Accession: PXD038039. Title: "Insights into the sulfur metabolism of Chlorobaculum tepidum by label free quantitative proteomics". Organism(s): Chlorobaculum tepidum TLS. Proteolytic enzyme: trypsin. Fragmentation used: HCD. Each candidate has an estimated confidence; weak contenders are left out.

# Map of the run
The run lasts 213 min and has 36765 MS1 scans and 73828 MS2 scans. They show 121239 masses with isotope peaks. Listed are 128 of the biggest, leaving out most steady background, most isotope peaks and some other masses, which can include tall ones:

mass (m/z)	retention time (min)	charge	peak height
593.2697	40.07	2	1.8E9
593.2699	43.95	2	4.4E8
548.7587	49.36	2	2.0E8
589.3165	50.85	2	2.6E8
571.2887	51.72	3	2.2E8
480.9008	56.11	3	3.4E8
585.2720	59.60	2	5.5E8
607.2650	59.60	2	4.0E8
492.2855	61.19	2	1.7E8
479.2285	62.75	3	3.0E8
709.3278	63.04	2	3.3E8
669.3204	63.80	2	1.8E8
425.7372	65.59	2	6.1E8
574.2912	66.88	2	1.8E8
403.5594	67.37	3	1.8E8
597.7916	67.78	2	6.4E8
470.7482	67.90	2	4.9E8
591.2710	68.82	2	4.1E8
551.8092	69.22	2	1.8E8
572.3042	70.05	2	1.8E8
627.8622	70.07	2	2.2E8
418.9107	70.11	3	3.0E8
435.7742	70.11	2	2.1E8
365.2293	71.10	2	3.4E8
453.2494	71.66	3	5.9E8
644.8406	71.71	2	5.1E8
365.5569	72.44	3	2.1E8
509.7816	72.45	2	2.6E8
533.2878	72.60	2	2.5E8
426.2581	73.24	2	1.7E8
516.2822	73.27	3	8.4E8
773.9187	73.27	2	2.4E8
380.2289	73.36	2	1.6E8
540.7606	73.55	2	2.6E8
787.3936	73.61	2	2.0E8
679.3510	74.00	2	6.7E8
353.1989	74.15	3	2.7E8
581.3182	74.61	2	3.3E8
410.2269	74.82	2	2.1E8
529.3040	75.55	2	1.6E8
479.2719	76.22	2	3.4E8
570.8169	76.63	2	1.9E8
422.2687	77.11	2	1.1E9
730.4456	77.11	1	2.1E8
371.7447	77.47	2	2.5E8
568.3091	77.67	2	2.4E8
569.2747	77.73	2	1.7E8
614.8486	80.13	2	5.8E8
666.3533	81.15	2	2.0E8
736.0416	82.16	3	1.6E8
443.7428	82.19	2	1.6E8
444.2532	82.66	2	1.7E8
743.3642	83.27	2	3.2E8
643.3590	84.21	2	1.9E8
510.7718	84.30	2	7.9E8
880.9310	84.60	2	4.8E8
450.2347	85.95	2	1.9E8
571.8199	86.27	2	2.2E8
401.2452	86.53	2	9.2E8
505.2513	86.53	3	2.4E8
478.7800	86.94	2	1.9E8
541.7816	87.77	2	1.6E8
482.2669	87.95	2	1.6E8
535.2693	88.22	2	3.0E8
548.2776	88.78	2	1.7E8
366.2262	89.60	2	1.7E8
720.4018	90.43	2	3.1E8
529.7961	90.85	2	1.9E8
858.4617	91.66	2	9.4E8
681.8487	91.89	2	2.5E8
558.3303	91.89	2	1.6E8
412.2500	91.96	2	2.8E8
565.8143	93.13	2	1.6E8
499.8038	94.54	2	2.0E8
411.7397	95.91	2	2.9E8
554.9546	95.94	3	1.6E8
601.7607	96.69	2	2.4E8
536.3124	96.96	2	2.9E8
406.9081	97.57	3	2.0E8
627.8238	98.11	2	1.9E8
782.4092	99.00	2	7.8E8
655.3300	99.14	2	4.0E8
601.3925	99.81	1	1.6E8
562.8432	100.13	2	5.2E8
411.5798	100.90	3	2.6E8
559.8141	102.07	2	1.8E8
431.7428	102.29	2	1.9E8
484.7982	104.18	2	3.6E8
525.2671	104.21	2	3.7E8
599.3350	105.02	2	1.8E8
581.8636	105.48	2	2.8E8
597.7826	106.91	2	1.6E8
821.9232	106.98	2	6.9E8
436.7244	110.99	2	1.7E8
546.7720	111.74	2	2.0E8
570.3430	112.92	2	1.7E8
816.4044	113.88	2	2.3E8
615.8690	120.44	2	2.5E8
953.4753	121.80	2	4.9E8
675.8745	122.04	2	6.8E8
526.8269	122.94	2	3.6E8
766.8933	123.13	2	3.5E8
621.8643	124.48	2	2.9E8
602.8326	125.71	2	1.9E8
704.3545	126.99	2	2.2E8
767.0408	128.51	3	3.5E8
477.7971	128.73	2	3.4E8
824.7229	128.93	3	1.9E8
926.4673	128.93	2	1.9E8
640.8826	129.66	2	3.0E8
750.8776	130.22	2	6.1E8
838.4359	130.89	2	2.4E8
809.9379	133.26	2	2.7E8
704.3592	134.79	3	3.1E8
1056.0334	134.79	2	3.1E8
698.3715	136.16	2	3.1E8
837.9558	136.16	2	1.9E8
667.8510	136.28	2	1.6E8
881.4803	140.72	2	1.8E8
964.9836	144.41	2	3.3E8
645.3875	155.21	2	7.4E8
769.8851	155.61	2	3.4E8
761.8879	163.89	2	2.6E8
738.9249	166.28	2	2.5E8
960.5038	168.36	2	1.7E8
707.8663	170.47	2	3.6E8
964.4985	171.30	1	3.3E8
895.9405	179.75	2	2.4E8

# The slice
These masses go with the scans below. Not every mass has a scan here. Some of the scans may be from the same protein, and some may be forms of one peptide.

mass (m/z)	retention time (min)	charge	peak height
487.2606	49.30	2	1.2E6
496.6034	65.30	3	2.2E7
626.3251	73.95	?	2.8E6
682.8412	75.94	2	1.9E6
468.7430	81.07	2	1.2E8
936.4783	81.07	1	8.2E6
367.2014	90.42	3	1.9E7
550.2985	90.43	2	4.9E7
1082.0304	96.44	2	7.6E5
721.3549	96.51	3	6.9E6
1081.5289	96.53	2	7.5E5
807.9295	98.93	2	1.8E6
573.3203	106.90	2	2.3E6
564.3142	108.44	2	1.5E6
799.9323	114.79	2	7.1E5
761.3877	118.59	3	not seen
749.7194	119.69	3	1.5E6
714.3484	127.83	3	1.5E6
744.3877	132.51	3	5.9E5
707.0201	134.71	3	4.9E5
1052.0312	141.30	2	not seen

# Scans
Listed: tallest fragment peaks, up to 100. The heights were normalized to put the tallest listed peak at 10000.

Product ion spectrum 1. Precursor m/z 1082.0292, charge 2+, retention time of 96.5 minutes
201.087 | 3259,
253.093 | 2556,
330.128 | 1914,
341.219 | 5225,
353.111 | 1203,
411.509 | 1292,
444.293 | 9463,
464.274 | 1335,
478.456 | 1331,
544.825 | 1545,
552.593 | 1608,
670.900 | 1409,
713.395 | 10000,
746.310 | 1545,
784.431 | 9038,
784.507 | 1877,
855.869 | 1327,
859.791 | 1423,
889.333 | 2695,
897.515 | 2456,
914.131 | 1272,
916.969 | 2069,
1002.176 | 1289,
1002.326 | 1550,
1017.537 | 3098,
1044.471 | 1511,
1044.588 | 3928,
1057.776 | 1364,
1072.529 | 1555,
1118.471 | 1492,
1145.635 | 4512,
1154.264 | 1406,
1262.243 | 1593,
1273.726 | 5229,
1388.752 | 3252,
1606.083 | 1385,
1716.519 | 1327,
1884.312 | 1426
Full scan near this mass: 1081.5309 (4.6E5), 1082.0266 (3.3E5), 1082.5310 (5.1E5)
Matches:
- AEEYGSHDKTFIAPGDGVIR with an M+1 precursor - 99%
From: Isocitrate dehydrogenase [NADP] (icd, Q8KFH5)
Interpreted peaks: y_7 = 713.40, y_4 = 444.29, y_8 = 784.43, y_12 = 1273.73, y_11 = 1145.64, y_10 = 1044.59, b_2 = 201.09, y_13 = 1388.75, b_8 = 889.33, HD internal = 253.09, y_9 = 897.52, y_17++ = 916.97, b_3 = 330.13, parent-H2O++ = 1072.53, b_10 = 1118.47

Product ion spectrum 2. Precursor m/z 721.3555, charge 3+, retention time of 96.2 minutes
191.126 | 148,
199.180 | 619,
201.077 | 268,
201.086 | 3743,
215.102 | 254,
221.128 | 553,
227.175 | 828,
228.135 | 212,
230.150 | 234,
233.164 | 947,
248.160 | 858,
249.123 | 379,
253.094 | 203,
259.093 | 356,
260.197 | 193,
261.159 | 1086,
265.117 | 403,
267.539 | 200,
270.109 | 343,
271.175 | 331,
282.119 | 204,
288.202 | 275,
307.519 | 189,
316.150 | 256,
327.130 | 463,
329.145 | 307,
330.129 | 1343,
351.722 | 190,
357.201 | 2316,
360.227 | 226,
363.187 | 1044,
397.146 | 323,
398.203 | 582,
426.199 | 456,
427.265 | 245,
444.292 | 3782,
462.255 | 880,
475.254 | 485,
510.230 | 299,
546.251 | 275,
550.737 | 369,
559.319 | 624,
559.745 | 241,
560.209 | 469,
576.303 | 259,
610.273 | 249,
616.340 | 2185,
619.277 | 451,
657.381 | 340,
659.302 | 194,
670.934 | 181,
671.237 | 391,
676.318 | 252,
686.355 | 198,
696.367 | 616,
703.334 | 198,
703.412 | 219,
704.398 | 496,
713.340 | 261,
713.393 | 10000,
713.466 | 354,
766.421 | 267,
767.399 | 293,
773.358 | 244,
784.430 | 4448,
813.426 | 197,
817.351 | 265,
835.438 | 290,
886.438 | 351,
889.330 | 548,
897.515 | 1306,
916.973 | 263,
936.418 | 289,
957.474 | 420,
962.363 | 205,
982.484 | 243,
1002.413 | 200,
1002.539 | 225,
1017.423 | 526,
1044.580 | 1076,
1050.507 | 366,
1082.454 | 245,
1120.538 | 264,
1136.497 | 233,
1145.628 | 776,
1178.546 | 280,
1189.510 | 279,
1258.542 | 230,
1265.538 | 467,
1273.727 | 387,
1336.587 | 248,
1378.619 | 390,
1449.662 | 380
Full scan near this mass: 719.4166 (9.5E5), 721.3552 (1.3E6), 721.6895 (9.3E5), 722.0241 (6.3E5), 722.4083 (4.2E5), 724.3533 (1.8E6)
Matches:
- AEEYGSHDKTFIAPGDGVIR - 99%
From: Isocitrate dehydrogenase [NADP] (icd, Q8KFH5)
Interpreted peaks: y_7 = 713.39, y_8 = 784.43, y_4 = 444.29, b_2 = 201.09, y_7++ = 357.20, y_6 = 616.34, b_3 = 330.13, y_9 = 897.52, FI internal = 261.16, y_10 = 1044.58, FI-CO internal = 233.16, y_11 = 1145.63, y_5 = 559.32, y_7-NH3 = 696.37, TF-CO internal = 221.13, b_8 = 889.33, b_9 = 1017.42, b_11 = 1265.54, PGDG internal = 327.13, PGDGV internal = 426.20, b_12 = 1378.62, y_12 = 1273.73, b_13 = 1449.66, TF internal = 249.12, b_10-H2O++ = 550.74, EE internal = 259.09, PGD internal = 270.11, y_2-NH3 = 271.18, GSHD internal = 397.15, GDGV internal = 329.15, y_8-NH3 = 767.40, y_16++ = 835.44, y_2 = 288.20, y_8-H2O = 766.42, y_17++ = 916.97, y_4-NH3 = 427.27, b_10++ = 559.75, KT internal = 230.15, GSH internal = 282.12, HD internal = 253.09

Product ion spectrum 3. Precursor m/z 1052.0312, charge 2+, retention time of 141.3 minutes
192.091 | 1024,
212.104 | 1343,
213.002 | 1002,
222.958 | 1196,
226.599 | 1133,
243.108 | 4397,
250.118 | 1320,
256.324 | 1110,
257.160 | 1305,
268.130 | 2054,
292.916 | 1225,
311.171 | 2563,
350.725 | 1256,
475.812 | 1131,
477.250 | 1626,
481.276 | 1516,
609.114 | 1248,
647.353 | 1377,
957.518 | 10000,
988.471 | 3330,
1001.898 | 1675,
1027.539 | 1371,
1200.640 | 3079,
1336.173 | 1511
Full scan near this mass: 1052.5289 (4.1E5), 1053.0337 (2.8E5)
Matches:
- NGAFDPSTIGSVPNVGLMAQK - 90%
From: Isocitrate dehydrogenase [NADP] (icd, Q8KFH5)
Interpreted peaks: y_9 = 957.52, b_3 = 243.11, y_12 = 1200.64, VPN internal = 311.17, y_4 = 477.25, PNVGL internal = 481.28, y_6 = 647.35, PN internal = 212.10, y_2-H2O = 257.16

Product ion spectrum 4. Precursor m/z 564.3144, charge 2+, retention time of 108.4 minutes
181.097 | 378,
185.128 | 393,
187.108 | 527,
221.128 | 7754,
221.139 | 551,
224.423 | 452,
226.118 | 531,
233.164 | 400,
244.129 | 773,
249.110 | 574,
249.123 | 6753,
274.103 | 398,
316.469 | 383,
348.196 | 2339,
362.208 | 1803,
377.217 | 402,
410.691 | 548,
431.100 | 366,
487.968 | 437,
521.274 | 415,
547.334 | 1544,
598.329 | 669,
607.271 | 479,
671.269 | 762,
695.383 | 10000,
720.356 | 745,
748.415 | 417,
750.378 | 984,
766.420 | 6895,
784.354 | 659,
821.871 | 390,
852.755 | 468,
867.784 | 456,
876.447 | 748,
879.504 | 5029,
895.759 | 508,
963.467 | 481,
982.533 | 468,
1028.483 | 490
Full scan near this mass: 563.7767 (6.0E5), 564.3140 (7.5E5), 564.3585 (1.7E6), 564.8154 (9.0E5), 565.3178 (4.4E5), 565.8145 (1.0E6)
Matches:
- TFIAPGD(-18.01)GVIR - 35%
- another sequence or form - 65%
From: Isocitrate dehydrogenase [NADP] (icd, Q8KFH5), if the peptide is right
Interpreted peaks: y_7 = 695.38, a_2 = 221.13, y_8 = 766.42, b_2 = 249.12, y_9 = 879.50, y_7++ = 348.20, b_3 = 362.21, y_6 = 598.33, APG internal = 226.12, y_8-H2O = 748.42, PGD(-18.01)GVI internal = 521.27, IA internal = 185.13

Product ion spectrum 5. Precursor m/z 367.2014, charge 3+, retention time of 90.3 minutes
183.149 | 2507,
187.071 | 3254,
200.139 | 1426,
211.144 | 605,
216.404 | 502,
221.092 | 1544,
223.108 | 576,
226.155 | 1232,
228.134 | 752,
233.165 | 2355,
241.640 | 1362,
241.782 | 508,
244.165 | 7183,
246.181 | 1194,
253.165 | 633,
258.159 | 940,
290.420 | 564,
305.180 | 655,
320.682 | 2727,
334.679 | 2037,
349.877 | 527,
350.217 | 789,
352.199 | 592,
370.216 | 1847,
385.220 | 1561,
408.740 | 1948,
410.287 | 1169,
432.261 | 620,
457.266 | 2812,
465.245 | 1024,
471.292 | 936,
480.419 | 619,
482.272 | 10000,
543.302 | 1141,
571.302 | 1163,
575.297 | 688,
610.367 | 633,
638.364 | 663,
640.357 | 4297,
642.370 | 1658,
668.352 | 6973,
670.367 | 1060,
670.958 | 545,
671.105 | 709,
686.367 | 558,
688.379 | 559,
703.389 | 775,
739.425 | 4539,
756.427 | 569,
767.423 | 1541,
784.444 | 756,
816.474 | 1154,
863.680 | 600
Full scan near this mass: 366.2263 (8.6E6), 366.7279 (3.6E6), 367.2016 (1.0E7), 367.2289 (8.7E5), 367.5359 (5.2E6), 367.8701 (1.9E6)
Matches:
- DAPIRDWVK - 90%
From: Isocitrate dehydrogenase [NADP] (icd, Q8KFH5)
Interpreted peaks: b_2 = 187.07, y_7++ = 457.27, y_6++ = 408.74, y_2 = 246.18, y_6 = 816.47, y_5 = 703.39, y_7+++ = 305.18, y_3 = 432.26, y_5++ = 352.20, y_5-NH3 = 686.37

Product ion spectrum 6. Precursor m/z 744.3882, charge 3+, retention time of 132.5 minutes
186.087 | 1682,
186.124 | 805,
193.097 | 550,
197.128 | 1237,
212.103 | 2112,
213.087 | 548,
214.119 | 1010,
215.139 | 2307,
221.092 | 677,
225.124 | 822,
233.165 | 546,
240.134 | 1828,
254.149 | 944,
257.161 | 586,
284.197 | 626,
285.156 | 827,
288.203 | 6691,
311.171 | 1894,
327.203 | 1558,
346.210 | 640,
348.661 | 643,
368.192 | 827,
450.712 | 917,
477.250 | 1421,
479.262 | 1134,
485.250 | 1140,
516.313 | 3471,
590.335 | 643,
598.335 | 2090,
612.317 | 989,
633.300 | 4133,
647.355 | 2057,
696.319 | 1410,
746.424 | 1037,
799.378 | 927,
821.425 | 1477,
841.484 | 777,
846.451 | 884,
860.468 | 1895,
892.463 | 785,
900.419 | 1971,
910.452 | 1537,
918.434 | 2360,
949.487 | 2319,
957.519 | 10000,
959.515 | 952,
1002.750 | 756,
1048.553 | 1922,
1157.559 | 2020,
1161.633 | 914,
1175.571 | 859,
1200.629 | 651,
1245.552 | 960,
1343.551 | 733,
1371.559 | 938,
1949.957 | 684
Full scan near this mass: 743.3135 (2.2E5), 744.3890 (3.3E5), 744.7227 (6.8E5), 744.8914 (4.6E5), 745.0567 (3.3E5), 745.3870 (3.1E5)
Compared with scan 3, the neutral mass is about 128.09 Da heavier. Recurring here: that scan's y_4, y_6 and y_9.
Matches:
- KNGAFDPSTIGSVPNVGLMAQK - 99%
From: Isocitrate dehydrogenase [NADP] (icd, Q8KFH5)
Interpreted peaks: y_9 = 957.52, b_6 = 633.30, b_9 = 918.43, y_6 = 647.36, b_12-H2O = 1157.56, b_9-H2O = 900.42, y_8 = 860.47, VPN internal = 311.17, y_4 = 477.25, y_9++ = 479.26, y_7 = 746.42, PNVGLM internal = 612.32, b_8-H2O = 799.38, b_9-H2O++ = 450.71, b_12 = 1175.57, PNVG internal = 368.19, y_5 = 590.34, y_3 = 346.21, y_2-H2O = 257.16

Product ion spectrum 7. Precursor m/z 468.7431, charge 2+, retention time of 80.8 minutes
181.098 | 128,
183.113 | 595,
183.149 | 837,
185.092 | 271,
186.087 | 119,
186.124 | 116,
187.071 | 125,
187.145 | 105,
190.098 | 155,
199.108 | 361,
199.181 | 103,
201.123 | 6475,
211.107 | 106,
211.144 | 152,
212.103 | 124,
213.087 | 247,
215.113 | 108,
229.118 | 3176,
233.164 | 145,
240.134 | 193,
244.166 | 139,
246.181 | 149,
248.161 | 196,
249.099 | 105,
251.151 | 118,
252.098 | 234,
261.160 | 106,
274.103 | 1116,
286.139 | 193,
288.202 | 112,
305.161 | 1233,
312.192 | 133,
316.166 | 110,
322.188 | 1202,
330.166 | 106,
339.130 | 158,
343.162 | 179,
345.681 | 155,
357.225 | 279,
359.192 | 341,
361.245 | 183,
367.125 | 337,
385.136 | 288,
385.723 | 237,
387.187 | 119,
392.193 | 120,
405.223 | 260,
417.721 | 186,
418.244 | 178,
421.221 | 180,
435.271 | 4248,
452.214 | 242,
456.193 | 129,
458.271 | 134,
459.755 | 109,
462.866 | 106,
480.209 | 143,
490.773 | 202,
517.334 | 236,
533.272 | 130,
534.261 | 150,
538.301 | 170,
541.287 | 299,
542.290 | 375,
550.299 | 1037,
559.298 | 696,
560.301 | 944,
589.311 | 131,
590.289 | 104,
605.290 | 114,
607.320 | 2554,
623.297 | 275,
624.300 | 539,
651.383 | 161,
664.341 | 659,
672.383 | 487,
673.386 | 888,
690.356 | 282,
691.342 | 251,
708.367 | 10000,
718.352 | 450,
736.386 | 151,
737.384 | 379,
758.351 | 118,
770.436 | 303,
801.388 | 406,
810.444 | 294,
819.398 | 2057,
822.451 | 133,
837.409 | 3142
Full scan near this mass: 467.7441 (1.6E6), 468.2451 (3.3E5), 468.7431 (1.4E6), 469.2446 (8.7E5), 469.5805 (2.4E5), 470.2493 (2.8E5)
Matches:
- VETGDIFR - 99%
From: Isocitrate dehydrogenase [NADP] (icd, Q8KFH5)
Interpreted peaks: y_6 = 708.37, a_2 = 201.12, y_3 = 435.27, b_2 = 229.12, y_7 = 837.41, y_5 = 607.32, y_7-H2O = 819.40, y_2-NH3 = 305.16, y_2 = 322.19, TGD internal = 274.10, y_4 = 550.30, a_4 = 359.19, y_6-H2O = 690.36, y_6-NH3 = 691.34, GDI internal = 286.14, y_3-NH3 = 418.24, y_6-H2O++ = 345.68, IF-CO internal = 233.16, y_5-H2O = 589.31, y_4-NH3 = 533.27, b_4 = 387.19, b_2-H2O = 211.11, b_3 = 330.17, IF internal = 261.16, y_5-NH3 = 590.29

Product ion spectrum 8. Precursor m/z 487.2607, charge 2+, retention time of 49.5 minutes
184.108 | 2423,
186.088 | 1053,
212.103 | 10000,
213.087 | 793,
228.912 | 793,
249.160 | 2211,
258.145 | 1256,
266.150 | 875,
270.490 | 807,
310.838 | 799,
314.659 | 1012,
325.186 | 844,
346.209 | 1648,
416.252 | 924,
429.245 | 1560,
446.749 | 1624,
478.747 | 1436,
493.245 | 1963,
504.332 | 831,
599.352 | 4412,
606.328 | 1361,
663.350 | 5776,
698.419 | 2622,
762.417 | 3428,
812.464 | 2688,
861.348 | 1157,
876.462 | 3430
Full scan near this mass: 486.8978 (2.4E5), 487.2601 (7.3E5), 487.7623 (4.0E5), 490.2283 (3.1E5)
Matches:
- PNVGLM(+15.99)AQK - 99%
From: Isocitrate dehydrogenase [NADP] (icd, Q8KFH5)
Interpreted peaks: b_2 = 212.10, y_6 = 663.35, y_6-CH4SO = 599.35, y_8 = 876.46, y_7 = 762.42, y_8-CH4SO = 812.46, y_7-CH4SO = 698.42, a_2 = 184.11, y_4 = 493.25, y_3 = 346.21, y_4-CH4SO = 429.25, parent-NH3++ = 478.75, y_5 = 606.33, y_2-NH3 = 258.15

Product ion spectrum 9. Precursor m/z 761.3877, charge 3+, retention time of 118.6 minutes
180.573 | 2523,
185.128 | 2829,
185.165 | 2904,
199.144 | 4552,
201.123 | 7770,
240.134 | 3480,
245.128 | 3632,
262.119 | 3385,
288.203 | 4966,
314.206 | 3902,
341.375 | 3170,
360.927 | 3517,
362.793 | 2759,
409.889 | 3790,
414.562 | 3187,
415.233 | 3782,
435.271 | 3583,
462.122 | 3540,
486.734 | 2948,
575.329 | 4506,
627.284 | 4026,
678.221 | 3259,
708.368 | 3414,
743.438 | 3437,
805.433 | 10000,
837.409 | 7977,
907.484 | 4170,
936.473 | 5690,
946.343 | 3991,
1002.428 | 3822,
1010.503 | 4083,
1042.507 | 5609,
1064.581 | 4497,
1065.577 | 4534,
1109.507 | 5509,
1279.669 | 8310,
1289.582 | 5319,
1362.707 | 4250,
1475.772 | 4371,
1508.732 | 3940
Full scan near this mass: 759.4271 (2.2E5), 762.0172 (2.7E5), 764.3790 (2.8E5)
Against scan 7, the neutral mass is about 1345.67 Da heavier. Recurring here: that scan's y_3, y_6 and y_7.
Matches:
- VVDADGSVLM(+15.99)SQKVETGDIFR - 90%
From: Isocitrate dehydrogenase [NADP] (icd, Q8KFH5)
Interpreted peaks: y_11 = 1279.67, y_7 = 837.41, y_8 = 936.47, y_19++ = 1042.51, b_2 = 199.14, y_9 isotope = 1065.58, y_9 = 1064.58, y_12-CH4SO = 1362.71, y_19-CH4SO++ = 1010.50, y_3 = 435.27, y_6 = 708.37

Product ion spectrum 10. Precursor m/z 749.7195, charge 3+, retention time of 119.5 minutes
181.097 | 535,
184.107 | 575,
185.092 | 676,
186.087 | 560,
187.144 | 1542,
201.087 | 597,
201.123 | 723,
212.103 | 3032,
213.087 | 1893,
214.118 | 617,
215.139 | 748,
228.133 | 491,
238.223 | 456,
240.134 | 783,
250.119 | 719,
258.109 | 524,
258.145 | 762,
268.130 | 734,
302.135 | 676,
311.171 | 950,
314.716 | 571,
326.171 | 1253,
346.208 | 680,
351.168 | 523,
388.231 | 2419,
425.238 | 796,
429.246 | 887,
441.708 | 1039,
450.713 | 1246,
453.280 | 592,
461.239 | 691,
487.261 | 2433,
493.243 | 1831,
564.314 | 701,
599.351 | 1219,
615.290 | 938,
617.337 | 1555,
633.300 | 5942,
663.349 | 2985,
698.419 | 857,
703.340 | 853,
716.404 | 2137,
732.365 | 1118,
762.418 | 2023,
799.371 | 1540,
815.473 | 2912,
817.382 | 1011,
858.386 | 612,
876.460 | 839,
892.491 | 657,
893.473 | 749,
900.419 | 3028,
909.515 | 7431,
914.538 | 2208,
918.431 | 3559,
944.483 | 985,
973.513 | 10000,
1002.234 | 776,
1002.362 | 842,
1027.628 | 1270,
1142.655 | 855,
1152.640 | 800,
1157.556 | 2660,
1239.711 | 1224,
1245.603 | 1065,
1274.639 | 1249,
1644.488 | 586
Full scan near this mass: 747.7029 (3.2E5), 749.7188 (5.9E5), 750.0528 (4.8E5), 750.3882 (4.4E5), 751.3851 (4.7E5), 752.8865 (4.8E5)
Compared with scan 6, the neutral mass is about 15.99 Da heavier. The peaks in common include that scan's b_6, b_9 and y_3. Moved by the same mass: that scan's y_4 to 493.24, y_6 to 663.35, y_7 to 762.42, y_8 to 876.46, y_9 to 973.51.
Matches:
- KNGAFDPSTIGSVPNVGLM(+15.99)AQK - 90%
From: Isocitrate dehydrogenase [NADP] (icd, Q8KFH5)
Interpreted peaks: y_9 = 973.51, y_9-CH4SO = 909.52, b_6 = 633.30, b_9 = 918.43, PN internal = 212.10, b_9-H2O = 900.42, y_6 = 663.35, b_12-H2O = 1157.56, y_9++ = 487.26, y_7 = 762.42, DP internal = 213.09, y_4 = 493.24, TI-CO internal = 187.14, b_8-H2O = 799.37, b_13 = 1274.64, b_9-H2O++ = 450.71, y_6-CH4SO = 599.35, b_8 = 817.38, VPN internal = 311.17, b_6-H2O = 615.29, y_4-CH4SO = 429.25, y_7-CH4SO = 698.42, y_8 = 876.46, y_12-CH4SO = 1152.64, y_2-NH3 = 258.15, TI internal = 215.14, y_3 = 346.21, PS internal = 185.09, NV internal = 214.12, PN-CO internal = 184.11
Further peaks fit a co-eluting peptide: SATPDLVVVGNAISR, 2+, precursor 749.91. Ions: y_6 = 617.34, y_7 = 716.40, y_8 = 815.47, y_9 = 914.54, y_10 = 1027.63, y_11 = 1142.66, y_12 = 1239.71

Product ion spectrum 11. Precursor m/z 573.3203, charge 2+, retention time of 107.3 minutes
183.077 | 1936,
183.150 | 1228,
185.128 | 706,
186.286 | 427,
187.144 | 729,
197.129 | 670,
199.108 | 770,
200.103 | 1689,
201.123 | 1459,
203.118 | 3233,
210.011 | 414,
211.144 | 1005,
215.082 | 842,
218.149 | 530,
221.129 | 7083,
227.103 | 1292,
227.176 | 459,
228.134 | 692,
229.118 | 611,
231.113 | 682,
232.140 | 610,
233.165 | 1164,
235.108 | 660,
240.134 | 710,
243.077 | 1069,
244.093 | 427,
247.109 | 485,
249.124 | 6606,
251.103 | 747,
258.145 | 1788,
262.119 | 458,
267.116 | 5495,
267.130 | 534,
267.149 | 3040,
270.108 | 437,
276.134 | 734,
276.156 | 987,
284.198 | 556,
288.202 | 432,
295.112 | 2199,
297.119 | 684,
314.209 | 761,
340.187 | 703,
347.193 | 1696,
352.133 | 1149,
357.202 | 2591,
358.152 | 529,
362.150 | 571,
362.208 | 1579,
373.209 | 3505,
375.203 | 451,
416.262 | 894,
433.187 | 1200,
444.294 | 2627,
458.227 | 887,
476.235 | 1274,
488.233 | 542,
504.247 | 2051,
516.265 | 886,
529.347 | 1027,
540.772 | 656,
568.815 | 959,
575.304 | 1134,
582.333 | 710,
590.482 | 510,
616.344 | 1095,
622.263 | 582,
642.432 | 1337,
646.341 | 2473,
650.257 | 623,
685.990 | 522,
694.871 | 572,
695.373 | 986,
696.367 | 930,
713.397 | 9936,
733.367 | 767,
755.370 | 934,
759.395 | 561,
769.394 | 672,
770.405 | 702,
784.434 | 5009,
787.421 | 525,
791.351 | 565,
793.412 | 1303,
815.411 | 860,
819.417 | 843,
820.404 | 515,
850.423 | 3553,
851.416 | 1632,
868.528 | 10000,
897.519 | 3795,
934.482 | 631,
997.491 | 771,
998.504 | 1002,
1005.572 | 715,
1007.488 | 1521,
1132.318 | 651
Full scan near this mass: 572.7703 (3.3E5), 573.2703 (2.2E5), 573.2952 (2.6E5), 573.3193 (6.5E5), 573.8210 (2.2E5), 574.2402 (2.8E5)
Against scan 2, this peptide measures about 1016.42 Da lighter. Shared peaks include scan 2's y_2, y_4, y_6, y_7, y_7++, y_8 and y_9. Shifted by that mass: that scan's b_11 to 249.12 (b_2 here), b_12 to 362.21 (b_3 here).
Matches:
- TFIAPGDGVIR - 99%
From: Isocitrate dehydrogenase [NADP] (icd, Q8KFH5)
Interpreted peaks: y_7 = 713.40, a_2 = 221.13, b_2 = 249.12, y_8 = 784.43, y_9 = 897.52, y_4 = 444.29, y_7++ = 357.20, b_3 = 362.21, y_6 = 616.34, y_7-NH3 = 696.37, b_2-H2O = 231.11, PGD internal = 270.11, y_2 = 288.20
Further peaks fit a co-eluting peptide: M(+15.99)FGFAVEAEK, 2+, precursor 572.77. Ions: y_2 = 276.16, b_2 = 295.11, y_3 = 347.19, b_3 = 352.13, y_4 = 476.24, y_5 = 575.30, y_6 = 646.34, y_7 = 793.41

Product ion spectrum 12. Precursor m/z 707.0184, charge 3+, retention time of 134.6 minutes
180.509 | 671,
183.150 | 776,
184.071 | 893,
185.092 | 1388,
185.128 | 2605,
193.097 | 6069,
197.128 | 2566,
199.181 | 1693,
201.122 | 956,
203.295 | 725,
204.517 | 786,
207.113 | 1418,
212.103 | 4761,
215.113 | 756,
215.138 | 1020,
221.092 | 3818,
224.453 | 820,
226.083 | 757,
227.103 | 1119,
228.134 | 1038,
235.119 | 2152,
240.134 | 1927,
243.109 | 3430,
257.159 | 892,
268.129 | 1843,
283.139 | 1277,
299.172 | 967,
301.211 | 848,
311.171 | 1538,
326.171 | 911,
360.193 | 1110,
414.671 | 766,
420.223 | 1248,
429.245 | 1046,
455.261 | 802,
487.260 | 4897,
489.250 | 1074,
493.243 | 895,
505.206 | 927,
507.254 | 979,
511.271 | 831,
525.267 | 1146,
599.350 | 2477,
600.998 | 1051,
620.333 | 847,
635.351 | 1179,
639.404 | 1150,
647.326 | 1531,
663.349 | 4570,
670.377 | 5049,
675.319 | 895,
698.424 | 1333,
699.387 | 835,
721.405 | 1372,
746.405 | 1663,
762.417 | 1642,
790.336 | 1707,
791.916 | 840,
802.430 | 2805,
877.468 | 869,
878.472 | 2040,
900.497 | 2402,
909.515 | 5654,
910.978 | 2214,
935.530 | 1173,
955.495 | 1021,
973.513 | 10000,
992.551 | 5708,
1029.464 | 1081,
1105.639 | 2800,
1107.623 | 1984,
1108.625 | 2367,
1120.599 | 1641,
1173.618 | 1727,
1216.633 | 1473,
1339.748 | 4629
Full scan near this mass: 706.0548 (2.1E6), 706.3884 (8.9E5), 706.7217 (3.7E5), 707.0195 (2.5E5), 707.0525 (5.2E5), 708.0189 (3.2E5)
Against scan 3, the neutral mass is about 15.99 Da heavier. Recurring here: that scan's b_3. Moved by the same mass: scan 3's y_4 to 493.24, y_6 to 663.35, y_9 to 973.51, y_12 to 1216.63.
Matches:
- NGAFDPSTIGSVPNVGLM(+15.99)AQK - 90%
From: Isocitrate dehydrogenase [NADP] (icd, Q8KFH5)
Interpreted peaks: y_9 = 973.51, y_9-CH4SO = 909.52, y_9++ = 487.26, y_6 = 663.35, b_3 = 243.11, y_6-CH4SO = 599.35, b_8 = 790.34, y_7 = 762.42, VPN internal = 311.17, y_12 = 1216.63, y_7-CH4SO = 698.42, b_11-H2O = 1029.46, y_4-CH4SO = 429.25, b_5 = 505.21, y_4 = 493.24, y_2-H2O = 257.16, y_9-CH4SO++ = 455.26, b_3-NH3 = 226.08, a_3 = 215.11
Further peaks fit a co-eluting peptide: GYVPVYTPHIGNIELYKR, 3+, precursor 707.05. Ions: b_2 = 221.09, y_7 = 935.53, y_8 = 992.55, y_9 = 1105.64, y_11 = 1339.75

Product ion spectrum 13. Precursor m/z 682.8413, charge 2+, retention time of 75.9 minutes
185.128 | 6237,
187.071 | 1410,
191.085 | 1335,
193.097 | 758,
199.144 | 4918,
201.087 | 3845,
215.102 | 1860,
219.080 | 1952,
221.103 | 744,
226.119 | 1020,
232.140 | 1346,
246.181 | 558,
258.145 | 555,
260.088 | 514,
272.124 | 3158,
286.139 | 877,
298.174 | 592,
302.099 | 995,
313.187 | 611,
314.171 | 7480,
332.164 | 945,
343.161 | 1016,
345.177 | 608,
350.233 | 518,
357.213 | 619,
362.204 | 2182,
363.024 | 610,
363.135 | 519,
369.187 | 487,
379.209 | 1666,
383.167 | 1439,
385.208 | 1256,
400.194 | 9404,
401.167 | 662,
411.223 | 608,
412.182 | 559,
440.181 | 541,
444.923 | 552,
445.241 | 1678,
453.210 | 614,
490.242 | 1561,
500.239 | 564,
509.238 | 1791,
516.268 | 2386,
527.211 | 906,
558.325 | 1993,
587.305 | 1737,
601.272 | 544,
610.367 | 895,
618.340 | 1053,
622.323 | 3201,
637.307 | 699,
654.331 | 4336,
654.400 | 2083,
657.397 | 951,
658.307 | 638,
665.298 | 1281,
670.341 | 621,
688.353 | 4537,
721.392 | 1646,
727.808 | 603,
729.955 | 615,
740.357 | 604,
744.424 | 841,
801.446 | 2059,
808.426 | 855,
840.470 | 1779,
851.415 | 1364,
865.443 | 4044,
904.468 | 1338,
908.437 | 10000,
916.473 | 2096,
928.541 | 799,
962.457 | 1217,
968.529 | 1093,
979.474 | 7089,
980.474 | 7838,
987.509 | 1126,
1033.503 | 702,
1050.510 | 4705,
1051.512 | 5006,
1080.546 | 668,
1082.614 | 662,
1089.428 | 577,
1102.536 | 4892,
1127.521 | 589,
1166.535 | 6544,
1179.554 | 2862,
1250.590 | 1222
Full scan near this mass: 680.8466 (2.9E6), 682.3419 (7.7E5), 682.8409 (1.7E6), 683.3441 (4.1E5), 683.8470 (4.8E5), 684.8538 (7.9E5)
Matches:
- VVDADGSVLM(+15.99)SQK - 99%
From: Isocitrate dehydrogenase [NADP] (icd, Q8KFH5)
Interpreted peaks: y_9 = 980.47, b_3 = 314.17, y_11 = 1166.54, y_10 = 1051.51, b_2 = 199.14, y_11-CH4SO = 1102.54, y_8 = 865.44, y_5 = 622.32, y_3 = 362.20, y_9-CH4SO = 916.47, y_8-CH4SO = 801.45, y_5-CH4SO = 558.33, y_4 = 509.24, y_4-CH4SO = 445.24, y_6 = 721.39, b_4 = 385.21, y_9-H2O = 962.46, y_10-CH4SO = 987.51, DAD internal = 302.10, y_6-CH4SO = 657.40, VDA internal = 286.14, y_7 = 808.43, y_7-CH4SO = 744.42, y_10-H2O = 1033.50, VDAD internal = 401.17, a_4 = 357.21, y_3-NH3 = 345.18, b_5 = 500.24, y_2-NH3 = 258.15, M(+15.99)SQ internal = 363.14, DGS internal = 260.09

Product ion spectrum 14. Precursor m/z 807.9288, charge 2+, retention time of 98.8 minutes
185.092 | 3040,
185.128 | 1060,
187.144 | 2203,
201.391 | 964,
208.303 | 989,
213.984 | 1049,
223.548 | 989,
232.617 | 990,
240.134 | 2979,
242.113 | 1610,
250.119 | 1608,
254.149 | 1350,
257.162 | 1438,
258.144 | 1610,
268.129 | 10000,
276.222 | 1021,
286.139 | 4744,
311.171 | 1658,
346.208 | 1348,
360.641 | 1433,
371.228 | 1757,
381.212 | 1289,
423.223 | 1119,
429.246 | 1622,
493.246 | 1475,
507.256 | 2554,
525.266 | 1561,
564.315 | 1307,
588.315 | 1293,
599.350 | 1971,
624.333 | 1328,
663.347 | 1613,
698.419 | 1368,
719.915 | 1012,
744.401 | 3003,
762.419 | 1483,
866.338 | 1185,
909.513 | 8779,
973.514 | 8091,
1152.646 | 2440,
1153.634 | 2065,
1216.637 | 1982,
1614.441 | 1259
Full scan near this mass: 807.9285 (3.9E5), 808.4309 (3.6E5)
Compared with scan 12, this peptide measures about 504.19 Da lighter. The peaks in common include that scan's y_4, y_6, y_7, y_9 and y_12. Shifted by that mass: scan 12's b_8 to 286.14 (b_3 here).
Matches:
- PSTIGSVPNVGLM(+15.99)AQK - 99%
From: Isocitrate dehydrogenase [NADP] (icd, Q8KFH5)
Interpreted peaks: b_3-H2O = 268.13, y_9-CH4SO = 909.51, y_9 = 973.51, b_3 = 286.14, b_2 = 185.09, y_12 = 1216.64, y_6-CH4SO = 599.35, VPN internal = 311.17, y_4-CH4SO = 429.25, y_6 = 663.35, a_3 = 258.14, b_6-H2O = 525.27, y_7 = 762.42, y_4 = 493.25, y_2-H2O = 257.16, y_7-CH4SO = 698.42, y_3 = 346.21, b_7-H2O = 624.33, b_4-H2O = 381.21

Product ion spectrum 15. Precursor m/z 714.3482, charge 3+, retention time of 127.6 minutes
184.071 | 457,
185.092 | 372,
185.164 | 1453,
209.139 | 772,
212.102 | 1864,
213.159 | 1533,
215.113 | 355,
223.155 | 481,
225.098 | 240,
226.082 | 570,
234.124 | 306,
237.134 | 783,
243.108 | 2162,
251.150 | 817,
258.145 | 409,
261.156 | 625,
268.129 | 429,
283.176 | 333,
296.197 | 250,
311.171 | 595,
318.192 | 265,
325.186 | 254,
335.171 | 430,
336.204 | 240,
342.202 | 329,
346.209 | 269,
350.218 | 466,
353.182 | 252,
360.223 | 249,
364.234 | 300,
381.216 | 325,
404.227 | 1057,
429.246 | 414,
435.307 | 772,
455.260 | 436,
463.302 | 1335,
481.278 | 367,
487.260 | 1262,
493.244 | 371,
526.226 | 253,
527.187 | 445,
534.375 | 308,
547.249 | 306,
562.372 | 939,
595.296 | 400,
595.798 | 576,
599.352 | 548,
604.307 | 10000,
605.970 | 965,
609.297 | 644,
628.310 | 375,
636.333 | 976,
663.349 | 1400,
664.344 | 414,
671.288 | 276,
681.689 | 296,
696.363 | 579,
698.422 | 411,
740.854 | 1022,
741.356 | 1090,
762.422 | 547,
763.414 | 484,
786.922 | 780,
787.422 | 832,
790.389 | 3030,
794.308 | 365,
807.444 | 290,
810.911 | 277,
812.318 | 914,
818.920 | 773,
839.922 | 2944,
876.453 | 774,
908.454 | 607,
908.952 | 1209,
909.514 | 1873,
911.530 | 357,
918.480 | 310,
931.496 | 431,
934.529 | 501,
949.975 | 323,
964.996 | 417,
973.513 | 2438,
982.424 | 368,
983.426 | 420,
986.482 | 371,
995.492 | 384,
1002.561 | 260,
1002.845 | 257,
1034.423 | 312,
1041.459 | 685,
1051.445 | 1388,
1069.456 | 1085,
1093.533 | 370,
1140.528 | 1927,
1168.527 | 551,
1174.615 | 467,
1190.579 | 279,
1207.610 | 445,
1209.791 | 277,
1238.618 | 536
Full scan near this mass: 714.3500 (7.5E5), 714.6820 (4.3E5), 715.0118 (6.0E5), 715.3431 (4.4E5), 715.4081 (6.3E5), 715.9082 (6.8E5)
Relative to scan 12, this peptide measures about 21.99 Da heavier. Shared peaks include scan 12's b_3, y_4, y_6, y_7, y_9 and y_9++. Shifted by that mass: scan 12's b_5 to 527.19, b_8 to 812.32.
Matches:
- NGAFDPSTIGSVPNVGLM(+15.99)AQK plus a sodium ion in place of a proton (+21.982 Da), site not determined - 90%
From: Isocitrate dehydrogenase [NADP] (icd, Q8KFH5)
Interpreted peaks: y_9 = 973.51, b_3 = 243.11, a_12 = 1140.53, y_9-CH4SO = 909.51, y_6 = 663.35, b_11-H2O = 1051.45, y_9++ = 487.26, b_11 = 1069.46, b_8 = 812.32, y_8 = 876.45, a_11 = 1041.46, VPN internal = 311.17, b_3-NH3 = 226.08, b_12 = 1168.53, y_6-CH4SO = 599.35, y_7 = 762.42, b_5 = 527.19, y_9-CH4SO++ = 455.26, b_10 isotope = 983.43, y_4-CH4SO = 429.25, y_7-CH4SO = 698.42, y_2-NH3 = 258.15, PNVGLM(+15.99) internal = 628.31, y_4 = 493.24, b_10 = 982.42, PNVGL internal = 481.28, b_8-H2O = 794.31, a_3 = 215.11, y_18++ = 949.98, y_3 = 346.21, b_3-H2O = 225.10

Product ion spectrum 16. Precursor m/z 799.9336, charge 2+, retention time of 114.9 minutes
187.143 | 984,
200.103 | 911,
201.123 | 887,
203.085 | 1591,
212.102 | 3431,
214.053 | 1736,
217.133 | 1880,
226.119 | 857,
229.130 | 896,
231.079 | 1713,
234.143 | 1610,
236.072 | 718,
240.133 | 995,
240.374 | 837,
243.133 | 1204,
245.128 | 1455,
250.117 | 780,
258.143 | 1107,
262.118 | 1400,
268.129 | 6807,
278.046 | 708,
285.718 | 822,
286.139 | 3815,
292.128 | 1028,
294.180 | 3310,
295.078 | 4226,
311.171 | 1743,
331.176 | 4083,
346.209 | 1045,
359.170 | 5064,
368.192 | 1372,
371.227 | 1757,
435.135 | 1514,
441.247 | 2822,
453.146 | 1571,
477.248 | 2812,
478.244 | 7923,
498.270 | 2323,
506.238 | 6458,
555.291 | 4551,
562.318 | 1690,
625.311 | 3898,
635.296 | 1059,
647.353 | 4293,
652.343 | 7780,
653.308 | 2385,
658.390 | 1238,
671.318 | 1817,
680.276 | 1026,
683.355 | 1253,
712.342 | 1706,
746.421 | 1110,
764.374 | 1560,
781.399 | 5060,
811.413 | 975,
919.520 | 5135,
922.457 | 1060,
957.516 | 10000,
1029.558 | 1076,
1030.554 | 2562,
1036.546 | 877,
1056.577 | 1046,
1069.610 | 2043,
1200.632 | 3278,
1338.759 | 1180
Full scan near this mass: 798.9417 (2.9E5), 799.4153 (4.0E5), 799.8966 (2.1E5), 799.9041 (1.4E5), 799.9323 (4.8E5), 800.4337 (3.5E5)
Relative to scan 14, this peptide measures about 15.99 Da lighter. Recurring here: scan 14's b_3 and y_3. Moved by the same mass: scan 14's y_4 to 477.25, y_6 to 647.35, y_7 to 746.42, y_9 to 957.52, y_12 to 1200.63.
Matches:
- PSTIGSVPNVGLMAQK - 99%
From: Isocitrate dehydrogenase [NADP] (icd, Q8KFH5)
Interpreted peaks: y_9 = 957.52, b_3-H2O = 268.13, y_6 = 647.35, b_3 = 286.14, y_12 = 1200.63, y_4 = 477.25, VPN internal = 311.17, PNVG internal = 368.19, y_7 = 746.42, a_3 = 258.14, y_10 = 1056.58, y_3 = 346.21

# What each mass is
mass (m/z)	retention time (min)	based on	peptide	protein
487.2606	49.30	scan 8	PNVGLM(+15.99)AQK	icd
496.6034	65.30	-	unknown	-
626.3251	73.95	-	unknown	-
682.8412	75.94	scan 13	VVDADGSVLM(+15.99)SQK	icd
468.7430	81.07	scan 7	VETGDIFR	icd
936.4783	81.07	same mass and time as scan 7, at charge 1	VETGDIFR	icd
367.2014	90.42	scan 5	DAPIRDWVK	icd
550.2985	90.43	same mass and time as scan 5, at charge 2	DAPIRDWVK	icd
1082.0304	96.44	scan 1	AEEYGSHDKTFIAPGDGVIR with an M+1 precursor	icd
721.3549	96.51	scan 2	AEEYGSHDKTFIAPGDGVIR	icd
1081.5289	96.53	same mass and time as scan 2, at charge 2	AEEYGSHDKTFIAPGDGVIR	icd
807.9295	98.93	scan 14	PSTIGSVPNVGLM(+15.99)AQK	icd
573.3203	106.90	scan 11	TFIAPGDGVIR	icd
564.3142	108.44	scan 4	TFIAPGD(-18.01)GVIR (only a guess)	icd, if the peptide is right
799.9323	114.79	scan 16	PSTIGSVPNVGLMAQK	icd
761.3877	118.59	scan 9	VVDADGSVLM(+15.99)SQKVETGDIFR	icd
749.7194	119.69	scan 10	KNGAFDPSTIGSVPNVGLM(+15.99)AQK	icd
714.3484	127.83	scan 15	NGAFDPSTIGSVPNVGLM(+15.99)AQK with a sodium ion in place of a proton (+21.982 Da); the site is not settled	icd
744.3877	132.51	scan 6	KNGAFDPSTIGSVPNVGLMAQK	icd
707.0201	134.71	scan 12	NGAFDPSTIGSVPNVGLM(+15.99)AQK	icd
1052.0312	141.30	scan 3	NGAFDPSTIGSVPNVGLMAQK	icd

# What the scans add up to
- Scans 1, 2, 3, 5, 6, 7, 8, 9, 10, 11, 12, 13, 14, 15 and 16: 10 peptides of Isocitrate dehydrogenase [NADP] (icd, Q8KFH5). These scans cover residues 396-458 and 464-472 of its 741 residues. Scan 4 may belong here too.